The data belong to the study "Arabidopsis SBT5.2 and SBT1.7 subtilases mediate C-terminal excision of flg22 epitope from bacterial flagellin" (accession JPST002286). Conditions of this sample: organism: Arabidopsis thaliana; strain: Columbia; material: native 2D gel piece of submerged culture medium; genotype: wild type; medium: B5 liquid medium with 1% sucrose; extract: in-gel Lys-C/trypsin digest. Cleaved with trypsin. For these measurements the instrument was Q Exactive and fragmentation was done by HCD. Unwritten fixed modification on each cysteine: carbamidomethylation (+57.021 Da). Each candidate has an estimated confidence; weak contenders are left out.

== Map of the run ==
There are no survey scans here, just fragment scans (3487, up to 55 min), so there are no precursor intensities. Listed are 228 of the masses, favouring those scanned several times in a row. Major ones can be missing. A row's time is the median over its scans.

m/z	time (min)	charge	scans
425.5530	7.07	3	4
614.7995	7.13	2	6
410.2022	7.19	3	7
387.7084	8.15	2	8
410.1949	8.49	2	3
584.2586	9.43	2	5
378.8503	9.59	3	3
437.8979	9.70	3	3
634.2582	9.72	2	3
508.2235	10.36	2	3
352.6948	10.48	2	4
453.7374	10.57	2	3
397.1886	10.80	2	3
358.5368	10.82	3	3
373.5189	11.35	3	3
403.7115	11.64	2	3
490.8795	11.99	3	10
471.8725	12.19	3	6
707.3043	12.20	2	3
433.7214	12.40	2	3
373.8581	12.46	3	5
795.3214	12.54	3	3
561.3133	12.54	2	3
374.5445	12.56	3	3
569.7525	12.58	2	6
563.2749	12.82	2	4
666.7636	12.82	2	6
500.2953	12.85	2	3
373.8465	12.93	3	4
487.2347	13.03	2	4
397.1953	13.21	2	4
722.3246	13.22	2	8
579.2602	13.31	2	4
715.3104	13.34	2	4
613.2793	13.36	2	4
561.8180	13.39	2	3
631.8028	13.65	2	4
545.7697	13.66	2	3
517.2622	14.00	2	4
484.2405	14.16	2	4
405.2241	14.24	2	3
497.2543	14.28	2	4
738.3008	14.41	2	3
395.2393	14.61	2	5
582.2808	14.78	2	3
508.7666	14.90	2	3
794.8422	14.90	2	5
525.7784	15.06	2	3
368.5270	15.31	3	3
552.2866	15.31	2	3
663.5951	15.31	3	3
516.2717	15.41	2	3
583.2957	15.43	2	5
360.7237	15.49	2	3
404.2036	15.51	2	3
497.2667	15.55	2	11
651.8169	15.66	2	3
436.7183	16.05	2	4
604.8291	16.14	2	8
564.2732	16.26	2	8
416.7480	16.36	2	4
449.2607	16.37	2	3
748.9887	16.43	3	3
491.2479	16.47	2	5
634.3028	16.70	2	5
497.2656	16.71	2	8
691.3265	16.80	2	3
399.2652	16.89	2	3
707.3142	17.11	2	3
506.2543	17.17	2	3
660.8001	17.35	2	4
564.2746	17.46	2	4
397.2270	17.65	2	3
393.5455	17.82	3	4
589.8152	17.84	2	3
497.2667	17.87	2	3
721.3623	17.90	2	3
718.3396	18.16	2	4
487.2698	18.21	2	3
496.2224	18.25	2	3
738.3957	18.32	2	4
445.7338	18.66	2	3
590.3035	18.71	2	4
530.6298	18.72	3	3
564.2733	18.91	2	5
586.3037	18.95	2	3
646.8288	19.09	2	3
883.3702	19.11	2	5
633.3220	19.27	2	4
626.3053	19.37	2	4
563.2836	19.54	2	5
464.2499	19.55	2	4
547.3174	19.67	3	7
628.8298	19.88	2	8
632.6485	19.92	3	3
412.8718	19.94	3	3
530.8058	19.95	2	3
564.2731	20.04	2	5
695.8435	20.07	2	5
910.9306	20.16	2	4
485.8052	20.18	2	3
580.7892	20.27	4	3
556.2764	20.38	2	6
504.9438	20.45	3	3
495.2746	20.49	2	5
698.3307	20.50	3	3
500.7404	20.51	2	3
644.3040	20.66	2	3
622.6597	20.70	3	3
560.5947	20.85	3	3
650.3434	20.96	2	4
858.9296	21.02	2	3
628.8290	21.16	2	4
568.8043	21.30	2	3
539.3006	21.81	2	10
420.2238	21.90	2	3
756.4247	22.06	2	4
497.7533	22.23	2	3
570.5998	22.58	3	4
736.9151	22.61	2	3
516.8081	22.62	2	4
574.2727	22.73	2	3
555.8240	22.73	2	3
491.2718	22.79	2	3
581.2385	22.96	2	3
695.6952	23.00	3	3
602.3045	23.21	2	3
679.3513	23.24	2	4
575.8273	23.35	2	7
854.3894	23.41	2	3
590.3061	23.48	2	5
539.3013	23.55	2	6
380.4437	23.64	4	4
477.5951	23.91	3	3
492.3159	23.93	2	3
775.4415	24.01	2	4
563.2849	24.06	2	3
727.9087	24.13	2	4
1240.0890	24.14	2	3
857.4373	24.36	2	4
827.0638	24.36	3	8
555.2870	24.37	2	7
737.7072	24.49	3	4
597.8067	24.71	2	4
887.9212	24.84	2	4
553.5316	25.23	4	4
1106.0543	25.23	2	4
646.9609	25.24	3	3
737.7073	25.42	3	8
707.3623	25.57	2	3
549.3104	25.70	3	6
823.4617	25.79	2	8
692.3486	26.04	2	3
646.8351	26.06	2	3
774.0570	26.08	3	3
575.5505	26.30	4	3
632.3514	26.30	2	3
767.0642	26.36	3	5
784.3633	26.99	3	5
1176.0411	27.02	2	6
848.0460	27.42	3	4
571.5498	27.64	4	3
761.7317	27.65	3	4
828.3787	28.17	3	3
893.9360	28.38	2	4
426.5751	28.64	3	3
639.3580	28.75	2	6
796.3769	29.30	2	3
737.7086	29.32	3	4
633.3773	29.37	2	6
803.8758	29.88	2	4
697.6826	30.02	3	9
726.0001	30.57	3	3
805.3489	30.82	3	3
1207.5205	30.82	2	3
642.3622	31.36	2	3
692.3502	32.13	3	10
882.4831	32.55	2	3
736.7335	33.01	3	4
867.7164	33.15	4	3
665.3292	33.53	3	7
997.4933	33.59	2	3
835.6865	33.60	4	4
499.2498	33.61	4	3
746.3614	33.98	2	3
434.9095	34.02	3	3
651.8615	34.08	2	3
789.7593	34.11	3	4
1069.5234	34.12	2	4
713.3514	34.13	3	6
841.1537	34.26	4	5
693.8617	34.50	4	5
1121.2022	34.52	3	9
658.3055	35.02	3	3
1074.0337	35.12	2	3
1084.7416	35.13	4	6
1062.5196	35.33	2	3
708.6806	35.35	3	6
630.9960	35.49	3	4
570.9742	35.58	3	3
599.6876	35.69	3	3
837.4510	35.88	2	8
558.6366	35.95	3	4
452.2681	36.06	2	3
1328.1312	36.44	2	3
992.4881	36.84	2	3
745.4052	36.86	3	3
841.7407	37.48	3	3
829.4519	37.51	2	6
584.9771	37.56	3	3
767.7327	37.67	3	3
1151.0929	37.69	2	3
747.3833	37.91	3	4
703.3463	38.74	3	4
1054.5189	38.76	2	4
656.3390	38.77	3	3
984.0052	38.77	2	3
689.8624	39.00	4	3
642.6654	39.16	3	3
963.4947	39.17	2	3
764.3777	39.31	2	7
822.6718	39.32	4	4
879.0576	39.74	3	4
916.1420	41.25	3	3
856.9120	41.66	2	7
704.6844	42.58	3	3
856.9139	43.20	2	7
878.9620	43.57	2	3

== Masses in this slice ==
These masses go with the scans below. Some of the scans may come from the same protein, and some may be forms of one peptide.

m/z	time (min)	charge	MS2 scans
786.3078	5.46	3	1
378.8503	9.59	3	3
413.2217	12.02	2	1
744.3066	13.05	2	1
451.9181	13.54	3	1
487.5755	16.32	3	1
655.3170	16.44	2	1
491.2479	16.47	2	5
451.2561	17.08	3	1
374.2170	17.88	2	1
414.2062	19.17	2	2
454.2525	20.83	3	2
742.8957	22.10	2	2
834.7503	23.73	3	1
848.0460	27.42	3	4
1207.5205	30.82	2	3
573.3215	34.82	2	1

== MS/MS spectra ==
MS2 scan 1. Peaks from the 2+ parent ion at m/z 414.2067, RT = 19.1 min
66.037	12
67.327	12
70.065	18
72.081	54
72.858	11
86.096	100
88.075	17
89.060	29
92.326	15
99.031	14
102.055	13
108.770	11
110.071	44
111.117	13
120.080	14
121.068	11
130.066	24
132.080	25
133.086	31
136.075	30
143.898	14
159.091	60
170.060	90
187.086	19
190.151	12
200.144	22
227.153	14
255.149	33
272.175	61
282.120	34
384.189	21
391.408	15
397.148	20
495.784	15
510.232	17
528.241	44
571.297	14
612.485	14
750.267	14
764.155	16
Sequences that fit: {"WISGHDL": "fairly high"}
Protein: Serine carboxypeptidase-like 12 (SCPL12, O81009, Arabidopsis thaliana)
Ion assignments: 86.096 [L/I immonium]; 110.071 [H immonium]; 159.091 [W immonium]; 272.175 [a2]; 282.120 [int. SGH]; 384.189 [y3]; 397.148 [int. SGHD]; 510.232 [y5-H2O]; 528.241 [y5]

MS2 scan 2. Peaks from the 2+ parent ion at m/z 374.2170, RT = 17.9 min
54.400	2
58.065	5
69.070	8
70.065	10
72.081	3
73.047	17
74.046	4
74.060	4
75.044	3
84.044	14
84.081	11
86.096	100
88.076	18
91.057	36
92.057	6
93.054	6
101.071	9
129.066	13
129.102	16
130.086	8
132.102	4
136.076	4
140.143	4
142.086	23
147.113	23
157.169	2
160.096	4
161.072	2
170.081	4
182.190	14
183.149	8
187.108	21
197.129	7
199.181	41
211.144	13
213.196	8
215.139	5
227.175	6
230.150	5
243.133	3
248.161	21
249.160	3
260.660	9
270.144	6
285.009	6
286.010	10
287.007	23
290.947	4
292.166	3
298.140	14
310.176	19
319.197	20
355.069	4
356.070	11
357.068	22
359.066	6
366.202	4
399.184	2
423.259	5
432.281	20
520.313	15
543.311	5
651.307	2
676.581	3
Sequences that fit: unassigned

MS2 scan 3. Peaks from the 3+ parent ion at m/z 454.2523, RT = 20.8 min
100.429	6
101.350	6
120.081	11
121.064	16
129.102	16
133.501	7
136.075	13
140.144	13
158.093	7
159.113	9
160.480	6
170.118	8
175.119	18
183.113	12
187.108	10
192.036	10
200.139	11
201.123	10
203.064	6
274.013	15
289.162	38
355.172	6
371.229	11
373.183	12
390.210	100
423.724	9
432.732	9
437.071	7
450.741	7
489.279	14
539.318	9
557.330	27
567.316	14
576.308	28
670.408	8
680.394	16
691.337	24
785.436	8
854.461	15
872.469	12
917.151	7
Sequences that fit: {"KIESVIDSVTGGR": "high"}
Protein: Mannosylglycoprotein endo-beta-mannosidase (EBM, Q75W54, Arabidopsis thaliana)
Ion assignments: 158.093 [y1-NH3]; 159.113 [int. SV-CO]; 175.119 [y1]; 183.113 [int. VT-H2O]; 187.108 [int. SV]; 201.123 [int. VT]; 289.162 [y3]; 371.229 [b3]; 373.183 [y4-NH3]; 390.210 [y4]; 489.279 [y5]; 539.318 [b5-H2O]; 557.330 [b5]; 576.308 [y6]; 670.408 [b6]; 691.337 [y7]; 785.436 [b7]; 854.461 [b8-H2O]; 872.469 [b8]

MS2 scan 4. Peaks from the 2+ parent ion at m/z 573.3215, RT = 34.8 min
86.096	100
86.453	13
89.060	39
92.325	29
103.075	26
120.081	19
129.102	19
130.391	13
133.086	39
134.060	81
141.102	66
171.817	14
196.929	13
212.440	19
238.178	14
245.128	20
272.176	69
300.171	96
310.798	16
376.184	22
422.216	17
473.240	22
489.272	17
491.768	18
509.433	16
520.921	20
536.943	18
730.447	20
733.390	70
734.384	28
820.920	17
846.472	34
Sequences that fit: {"IWIPFLDNK": "high"}
Protein: Probable LRR receptor-like protein kinase At1g51890 (At1g51890, C0LGG6, Arabidopsis thaliana)
Ion assignments: 86.096 [L/I immonium]; 120.081 [F immonium]; 129.102 [y1-H2O]; 245.128 [int. PF]; 272.176 [a2]; 300.171 [b2]; 376.184 [y3]; 473.240 [int. PFLD]; 489.272 [y4]; 733.390 [y6]; 846.472 [y7]

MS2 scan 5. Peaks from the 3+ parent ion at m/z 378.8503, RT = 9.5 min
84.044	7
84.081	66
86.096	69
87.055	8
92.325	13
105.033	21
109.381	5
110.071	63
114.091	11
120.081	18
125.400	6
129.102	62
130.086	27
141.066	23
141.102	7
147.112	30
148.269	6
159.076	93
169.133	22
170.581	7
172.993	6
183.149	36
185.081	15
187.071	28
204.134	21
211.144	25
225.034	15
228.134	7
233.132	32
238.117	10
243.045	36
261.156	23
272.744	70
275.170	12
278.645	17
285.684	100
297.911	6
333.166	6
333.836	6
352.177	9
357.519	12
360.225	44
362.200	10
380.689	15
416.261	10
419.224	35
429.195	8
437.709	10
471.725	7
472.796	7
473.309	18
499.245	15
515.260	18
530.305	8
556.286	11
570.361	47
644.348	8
Sequences that fit: {"M[Oxidation]INGFHGSAGK": "high"}
Protein: Jacalin-related lectin 9 (JAL9, F4IB95, Arabidopsis thaliana)
Ion assignments: 84.081 [K-NH3 immonium]; 86.096 [L/I immonium]; 87.055 [N immonium]; 110.071 [H immonium]; 120.081 [F immonium]; 129.102 [y1-H2O]; 130.086 [y1-NH3]; 147.112 [y1]; 204.134 [y2]; 233.132 [a2]; 275.170 [y3]; 278.645 [y6++]; 352.177 [y7++]; 357.519 [precursor-CH4SO+++]; 362.200 [y4]; 380.689 [y8++]; 419.224 [y5]; 429.195 [y9-NH3++]; 437.709 [y9++]; 515.260 [b5-CH4SO]; 556.286 [y6]

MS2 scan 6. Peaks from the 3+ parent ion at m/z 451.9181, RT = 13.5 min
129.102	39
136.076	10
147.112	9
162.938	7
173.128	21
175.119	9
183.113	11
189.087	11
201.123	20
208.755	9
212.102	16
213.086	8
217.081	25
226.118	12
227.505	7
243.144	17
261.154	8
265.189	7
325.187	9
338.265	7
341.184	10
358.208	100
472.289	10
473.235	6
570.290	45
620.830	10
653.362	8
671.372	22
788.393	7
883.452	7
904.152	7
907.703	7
Sequences that fit: {"ISEVNKIPDPNK": "high"}
Protein: LysM domain-containing GPI-anchored protein 2 (LYM2, O23006, Arabidopsis thaliana)
Ion assignments: 129.102 [y1-H2O]; 147.112 [y1]; 173.128 [a2]; 183.113 [b2-H2O]; 189.087 [int. SE-CO]; 201.123 [b2]; 212.102 [int. PN]; 213.086 [int. PD]; 217.081 [int. SE]; 243.144 [y2-H2O]; 261.154 [y2]; 341.184 [y3-NH3]; 358.208 [y3]; 473.235 [y4]; 570.290 [y5]; 620.830 [y11++]; 653.362 [b6-H2O]; 671.372 [b6]

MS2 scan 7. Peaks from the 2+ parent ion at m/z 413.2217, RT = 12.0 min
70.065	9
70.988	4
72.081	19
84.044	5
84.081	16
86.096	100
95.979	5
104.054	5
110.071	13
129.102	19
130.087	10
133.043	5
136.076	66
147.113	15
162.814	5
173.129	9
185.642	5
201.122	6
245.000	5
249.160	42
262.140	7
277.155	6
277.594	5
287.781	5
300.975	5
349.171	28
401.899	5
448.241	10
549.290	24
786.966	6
Sequences that fit: {"LYTVSDK": "high"}
Protein: Mannosylglycoprotein endo-beta-mannosidase (EBM, Q75W54, Arabidopsis thaliana)
Ion assignments: 72.081 [V immonium]; 84.081 [K-NH3 immonium]; 86.096 [L/I immonium]; 129.102 [y1-H2O]; 130.087 [y1-NH3]; 136.076 [Y immonium]; 147.113 [y1]; 173.129 [int. TV-CO]; 201.122 [int. TV]; 249.160 [a2]; 262.140 [y2]; 277.155 [b2]; 349.171 [y3]; 448.241 [y4]; 549.290 [y5]

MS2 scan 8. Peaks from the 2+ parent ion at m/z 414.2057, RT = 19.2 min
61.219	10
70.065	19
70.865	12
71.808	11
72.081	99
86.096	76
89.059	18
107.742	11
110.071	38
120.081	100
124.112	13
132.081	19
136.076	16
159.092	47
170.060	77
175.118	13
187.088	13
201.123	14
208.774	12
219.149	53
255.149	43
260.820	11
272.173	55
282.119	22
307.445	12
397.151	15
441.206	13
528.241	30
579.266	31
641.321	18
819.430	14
Sequences that fit: {"WISGHDL": "high"}
Protein: Serine carboxypeptidase-like 12 (SCPL12, O81009, Arabidopsis thaliana)
Ion assignments: 86.096 [L/I immonium]; 110.071 [H immonium]; 159.092 [W immonium]; 272.173 [a2]; 282.119 [int. SGH]; 441.206 [y4]; 528.241 [y5]; 641.321 [y6]

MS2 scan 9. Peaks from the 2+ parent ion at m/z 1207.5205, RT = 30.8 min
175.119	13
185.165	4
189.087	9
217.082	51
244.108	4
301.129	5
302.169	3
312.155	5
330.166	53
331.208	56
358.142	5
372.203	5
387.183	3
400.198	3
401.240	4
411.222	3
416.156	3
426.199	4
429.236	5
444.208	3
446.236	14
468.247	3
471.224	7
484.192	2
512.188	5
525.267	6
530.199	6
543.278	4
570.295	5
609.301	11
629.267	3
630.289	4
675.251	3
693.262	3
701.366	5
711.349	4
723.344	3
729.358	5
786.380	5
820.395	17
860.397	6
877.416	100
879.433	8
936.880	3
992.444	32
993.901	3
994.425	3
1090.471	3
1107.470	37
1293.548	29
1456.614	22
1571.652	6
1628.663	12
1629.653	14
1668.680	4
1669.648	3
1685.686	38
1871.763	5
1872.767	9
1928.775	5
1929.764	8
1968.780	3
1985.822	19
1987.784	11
Sequences that fit: {"SELVGGWGGDYWDDGPNYDGVR": "high"}
Protein: Jacalin-related lectin 9 (JAL9, F4IB95, Arabidopsis thaliana)
Ion assignments: 175.119 [y1]; 189.087 [a2]; 217.082 [b2]; 244.108 [int. GW]; 301.129 [int. GGW]; 302.169 [a3]; 312.155 [b3-H2O]; 330.166 [b3]; 331.208 [y3]; 400.198 [int. VGGW]; 401.240 [a4]; 411.222 [b4-H2O]; 416.156 [int. WGGD]; 429.236 [b4]; 446.236 [y4]; 468.247 [b5-H2O]; 525.267 [b6-H2O]; 543.278 [b6]; 609.301 [y5]; 701.366 [a7]; 711.349 [b7-H2O]; 723.344 [y6]; 729.358 [b7]; 786.380 [b8]; 820.395 [y7]; 860.397 [y8-NH3]; 877.416 [y8]; 992.444 [y9]; 1090.471 [y20-H2O++]; 1107.470 [y10]; 1293.548 [y11]; 1456.614 [y12]; 1571.652 [y13]; 1628.663 [y14]; 1629.653 [y14 isotope]; 1685.686 [y15]; 1871.763 [y16]; 1872.767 [y16 isotope]; 1928.775 [y17]; 1929.764 [y17 isotope]; 1985.822 [y18]

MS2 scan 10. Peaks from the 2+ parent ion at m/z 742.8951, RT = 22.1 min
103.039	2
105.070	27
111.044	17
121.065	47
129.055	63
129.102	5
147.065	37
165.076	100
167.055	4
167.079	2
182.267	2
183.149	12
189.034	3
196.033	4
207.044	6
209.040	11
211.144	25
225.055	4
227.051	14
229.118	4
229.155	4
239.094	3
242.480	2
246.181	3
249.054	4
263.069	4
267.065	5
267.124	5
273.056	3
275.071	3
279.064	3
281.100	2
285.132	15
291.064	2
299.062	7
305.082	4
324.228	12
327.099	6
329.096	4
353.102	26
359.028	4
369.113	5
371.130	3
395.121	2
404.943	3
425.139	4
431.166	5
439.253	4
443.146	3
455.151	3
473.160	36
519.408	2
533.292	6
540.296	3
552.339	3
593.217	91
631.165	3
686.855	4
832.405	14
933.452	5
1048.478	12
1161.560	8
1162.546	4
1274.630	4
Sequences that fit: {"IPLIDTPSDTGEVK": "fairly high"}
Protein: Serine carboxypeptidase-like 12 (SCPL12, O81009, Arabidopsis thaliana)
Ion assignments: 129.102 [y1-H2O]; 183.149 [a2]; 211.144 [b2]; 229.155 [y2-NH3]; 246.181 [y2]; 324.228 [b3]; 533.292 [y5]; 552.339 [b5]; 832.405 [y8]; 933.452 [y9]; 1048.478 [y10]; 1161.560 [y11]

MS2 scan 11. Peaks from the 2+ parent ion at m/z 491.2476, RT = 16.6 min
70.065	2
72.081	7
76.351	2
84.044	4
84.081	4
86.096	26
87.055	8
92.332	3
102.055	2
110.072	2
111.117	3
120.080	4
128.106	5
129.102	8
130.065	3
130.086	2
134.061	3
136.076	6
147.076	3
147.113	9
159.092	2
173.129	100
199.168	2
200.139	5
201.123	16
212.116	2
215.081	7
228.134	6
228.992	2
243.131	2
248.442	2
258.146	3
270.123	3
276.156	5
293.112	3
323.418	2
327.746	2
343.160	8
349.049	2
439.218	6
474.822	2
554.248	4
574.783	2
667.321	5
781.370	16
Sequences that fit: {"SINIDYEK": "high"}
Protein: Jacalin-related lectin 9 (JAL9, F4IB95, Arabidopsis thaliana)
Ion assignments: 84.044 [E-H2O immonium]; 84.081 [K-NH3 immonium]; 86.096 [L/I immonium]; 87.055 [N immonium]; 102.055 [E immonium]; 129.102 [y1-H2O]; 130.086 [y1-NH3]; 136.076 [Y immonium]; 147.113 [y1]; 173.129 [a2]; 200.139 [int. IN-CO]; 201.123 [b2]; 228.134 [int. IN]; 258.146 [y2-H2O]; 276.156 [y2]; 293.112 [int. YE]; 343.160 [int. NID]; 439.218 [y3]; 554.248 [y4]; 667.321 [y5]; 781.370 [y6]

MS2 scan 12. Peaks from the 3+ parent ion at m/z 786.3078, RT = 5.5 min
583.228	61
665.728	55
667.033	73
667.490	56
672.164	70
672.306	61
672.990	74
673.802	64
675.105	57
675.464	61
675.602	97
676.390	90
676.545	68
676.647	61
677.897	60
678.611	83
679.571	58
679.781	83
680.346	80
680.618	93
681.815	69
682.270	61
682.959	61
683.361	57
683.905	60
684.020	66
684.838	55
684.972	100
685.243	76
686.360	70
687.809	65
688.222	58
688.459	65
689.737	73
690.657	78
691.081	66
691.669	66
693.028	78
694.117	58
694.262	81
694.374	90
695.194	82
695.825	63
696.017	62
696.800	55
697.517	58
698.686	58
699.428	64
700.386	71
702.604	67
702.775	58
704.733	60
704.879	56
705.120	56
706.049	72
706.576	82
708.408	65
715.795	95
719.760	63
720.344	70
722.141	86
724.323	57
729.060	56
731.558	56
Sequences that fit: no confident match

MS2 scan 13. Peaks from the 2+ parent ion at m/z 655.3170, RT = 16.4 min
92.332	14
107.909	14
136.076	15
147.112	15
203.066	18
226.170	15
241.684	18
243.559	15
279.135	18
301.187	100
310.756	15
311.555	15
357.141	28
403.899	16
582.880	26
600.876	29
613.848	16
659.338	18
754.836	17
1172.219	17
Sequences that fit: {"SDATYIDSGVPGK": "fairly high"}
Protein: Probable LRR receptor-like protein kinase At1g51890 (At1g51890, C0LGG6, Arabidopsis thaliana)
Ion assignments: 136.076 [Y immonium]; 147.112 [y1]; 203.066 [b2]; 301.187 [y3]; 357.141 [b4-H2O]; 659.338 [y7]

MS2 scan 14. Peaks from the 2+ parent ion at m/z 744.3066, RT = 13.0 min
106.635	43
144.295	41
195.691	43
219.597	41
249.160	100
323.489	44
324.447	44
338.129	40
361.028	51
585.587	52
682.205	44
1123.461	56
Sequences that fit: not identified

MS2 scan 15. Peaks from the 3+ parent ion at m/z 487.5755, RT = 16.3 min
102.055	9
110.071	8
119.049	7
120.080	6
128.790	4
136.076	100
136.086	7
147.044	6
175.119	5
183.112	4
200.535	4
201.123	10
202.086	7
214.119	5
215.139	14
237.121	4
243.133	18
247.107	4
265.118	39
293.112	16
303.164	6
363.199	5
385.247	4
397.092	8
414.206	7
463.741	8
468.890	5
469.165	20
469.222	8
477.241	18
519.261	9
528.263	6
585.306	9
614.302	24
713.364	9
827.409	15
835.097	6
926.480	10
Sequences that fit: {"YELEVNVHNTSR": "high"}
Protein: Mannosylglycoprotein endo-beta-mannosidase (EBM, Q75W54, Arabidopsis thaliana)
Ion assignments: 102.055 [E immonium]; 110.071 [H immonium]; 136.076 [Y immonium]; 175.119 [y1]; 214.119 [int. VN]; 215.139 [int. EL-CO]; 243.133 [int. EL]; 265.118 [a2]; 293.112 [b2]; 363.199 [y3]; 414.206 [y7++]; 463.741 [y8++]; 477.241 [y4]; 519.261 [y9-H2O++]; 528.263 [y9++]; 614.302 [y5]; 713.364 [y6]; 827.409 [y7]; 926.480 [y8]

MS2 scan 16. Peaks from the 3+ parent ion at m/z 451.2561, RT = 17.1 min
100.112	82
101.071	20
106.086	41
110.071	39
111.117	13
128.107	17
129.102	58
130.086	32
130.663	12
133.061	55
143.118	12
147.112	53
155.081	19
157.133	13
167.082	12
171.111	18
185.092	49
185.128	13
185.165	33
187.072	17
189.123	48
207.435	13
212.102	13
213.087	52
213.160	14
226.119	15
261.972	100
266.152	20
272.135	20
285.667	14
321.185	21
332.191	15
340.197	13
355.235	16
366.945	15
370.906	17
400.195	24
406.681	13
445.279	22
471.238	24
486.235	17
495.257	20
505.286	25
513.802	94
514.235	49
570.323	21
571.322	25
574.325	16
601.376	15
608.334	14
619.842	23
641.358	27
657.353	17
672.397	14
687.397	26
Sequences that fit: {"IPDPNKIEIGQK": "high"}
Protein: LysM domain-containing GPI-anchored protein 2 (LYM2, O23006, Arabidopsis thaliana)
Ion assignments: 101.071 [Q immonium]; 129.102 [y1-H2O]; 130.086 [y1-NH3]; 147.112 [y1]; 332.191 [y3]; 340.197 [int. PNK]; 445.279 [y4]; 505.286 [y9-NH3++]; 513.802 [y9++]; 571.322 [y10++]; 574.325 [y5]; 619.842 [y11++]; 687.397 [y6]

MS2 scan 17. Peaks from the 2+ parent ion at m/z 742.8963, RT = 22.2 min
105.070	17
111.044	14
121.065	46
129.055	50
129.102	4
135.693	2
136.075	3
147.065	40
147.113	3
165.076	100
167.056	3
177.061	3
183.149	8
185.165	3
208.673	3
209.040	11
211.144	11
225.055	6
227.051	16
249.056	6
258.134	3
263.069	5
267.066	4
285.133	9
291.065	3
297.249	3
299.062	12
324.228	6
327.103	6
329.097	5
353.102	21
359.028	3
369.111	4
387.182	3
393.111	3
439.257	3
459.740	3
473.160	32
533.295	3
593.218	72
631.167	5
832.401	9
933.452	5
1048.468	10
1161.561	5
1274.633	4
Same precursor as scan 10 and at about the same time. Recurring here: that scan's b2, b3, y5, y8, y9, y10 and y11.
Sequences that fit: {"IPLIDTPSDTGEVK": "fairly high"}
Protein: Serine carboxypeptidase-like 12 (SCPL12, O81009, Arabidopsis thaliana)
Ion assignments: 129.102 [y1-H2O]; 147.113 [y1]; 183.149 [a2]; 211.144 [b2]; 324.228 [b3]; 533.295 [y5]; 832.401 [y8]; 933.452 [y9]; 1048.468 [y10]; 1161.561 [y11]; 1274.633 [y12]

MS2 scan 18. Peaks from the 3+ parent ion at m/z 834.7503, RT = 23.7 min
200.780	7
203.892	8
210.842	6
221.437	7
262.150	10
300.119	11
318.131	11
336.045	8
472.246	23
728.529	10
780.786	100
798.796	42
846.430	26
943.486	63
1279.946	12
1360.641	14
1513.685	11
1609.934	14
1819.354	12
Sequences that fit: {"STEVDVNGVQLTTTNPPAISSESR": "low"}
Protein: Mannosylglycoprotein endo-beta-mannosidase (EBM, Q75W54, Arabidopsis thaliana), if the peptide is right
Ion assignments: 262.150 [y2]; 300.119 [b3-H2O]; 318.131 [b3]; 472.246 [y9++]; 846.430 [y8]; 943.486 [y9]

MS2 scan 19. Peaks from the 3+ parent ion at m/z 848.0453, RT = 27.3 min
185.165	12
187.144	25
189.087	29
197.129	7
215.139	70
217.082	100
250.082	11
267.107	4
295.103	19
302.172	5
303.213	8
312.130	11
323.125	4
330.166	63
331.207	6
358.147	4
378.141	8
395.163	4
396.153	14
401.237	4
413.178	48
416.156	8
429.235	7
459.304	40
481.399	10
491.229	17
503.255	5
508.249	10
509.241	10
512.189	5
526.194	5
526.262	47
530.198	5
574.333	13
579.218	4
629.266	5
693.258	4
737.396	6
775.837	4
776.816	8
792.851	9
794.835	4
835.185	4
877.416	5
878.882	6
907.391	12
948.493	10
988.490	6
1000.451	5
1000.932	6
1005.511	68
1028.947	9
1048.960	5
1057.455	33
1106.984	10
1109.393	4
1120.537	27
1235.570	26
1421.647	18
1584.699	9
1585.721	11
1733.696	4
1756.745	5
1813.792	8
Relative to scan 9, this peptide measures about 128.09 Da heavier. Shared peaks include that scan's b2, b3 and b4. Shifted by that mass: that scan's y1 to 303.213 (y2 here), y3 to 459.304 (y4 here), y4 to 574.333 (y5 here), y5 to 737.396 (y6 here), y7 to 948.493 (y8 here).
Sequences that fit: {"SELVGGWGGDYWDDGPNYDGVRK": "high"}
Protein: Jacalin-related lectin 9 (JAL9, F4IB95, Arabidopsis thaliana)
Ion assignments: 189.087 [a2]; 217.082 [b2]; 302.172 [a3]; 303.213 [y2]; 330.166 [b3]; 401.237 [a4]; 416.156 [int. WGGD]; 429.235 [b4]; 459.304 [y4]; 503.255 [y9++]; 574.333 [y5]; 737.396 [y6]; 792.851 [y13++]; 878.882 [y15++]; 907.391 [y16++]; 948.493 [y8]; 988.490 [y9-NH3]; 1000.451 [y17++]; 1005.511 [y9]; 1028.947 [y18++]; 1048.960 [y19-NH3++]; 1057.455 [y19++]; 1106.984 [y20++]; 1120.537 [y10]; 1235.570 [y11]; 1421.647 [y12]; 1584.699 [y13]; 1756.745 [y15]; 1813.792 [y16]

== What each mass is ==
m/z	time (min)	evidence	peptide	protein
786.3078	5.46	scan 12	unlabelled	-
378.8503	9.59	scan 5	M[Oxidation]INGFHGSAGK	JAL9
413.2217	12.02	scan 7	LYTVSDK	EBM
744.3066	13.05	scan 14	unlabelled	-
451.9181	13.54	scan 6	ISEVNKIPDPNK	LYM2
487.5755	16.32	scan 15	YELEVNVHNTSR	EBM
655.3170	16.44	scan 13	SDATYIDSGVPGK	At1g51890
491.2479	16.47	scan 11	SINIDYEK	JAL9
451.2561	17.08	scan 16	IPDPNKIEIGQK	LYM2
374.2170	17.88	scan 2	unlabelled	-
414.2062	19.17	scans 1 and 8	WISGHDL	SCPL12
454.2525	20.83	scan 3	KIESVIDSVTGGR	EBM
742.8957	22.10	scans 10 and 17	IPLIDTPSDTGEVK	SCPL12
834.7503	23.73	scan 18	STEVDVNGVQLTTTNPPAISSESR (uncertain)	EBM, if the peptide is right
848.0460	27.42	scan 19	SELVGGWGGDYWDDGPNYDGVRK	JAL9
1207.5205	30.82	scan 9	SELVGGWGGDYWDDGPNYDGVR	JAL9
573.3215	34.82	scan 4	IWIPFLDNK	At1g51890

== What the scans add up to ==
- Scans 1, 8, 10 and 17: 2 peptides of Serine carboxypeptidase-like 12 (SCPL12, O81009, Arabidopsis thaliana). These scans cover residues 136-149 and 429-435 of its 435 residues.
- Scans 3, 7 and 15: 3 peptides of Mannosylglycoprotein endo-beta-mannosidase (EBM, Q75W54, Arabidopsis thaliana). These scans cover residues 329-341, 765-771 and 814-825 of its 944 residues. Scan 18 may belong here too.
- Scans 4 and 13: 2 peptides of Probable LRR receptor-like protein kinase At1g51890 (At1g51890, C0LGG6, Arabidopsis thaliana). These scans cover residues 50-62 and 212-220 of its 876 residues.
- Scans 5, 9, 11 and 19: 4 peptides of Jacalin-related lectin 9 (JAL9, F4IB95, Arabidopsis thaliana). These scans cover residues 144-154, 171-193 and 205-212 of its 314 residues.
- Scans 6 and 16: 2 peptides of LysM domain-containing GPI-anchored protein 2 (LYM2, O23006, Arabidopsis thaliana). These scans cover residues 135-152 of its 350 residues.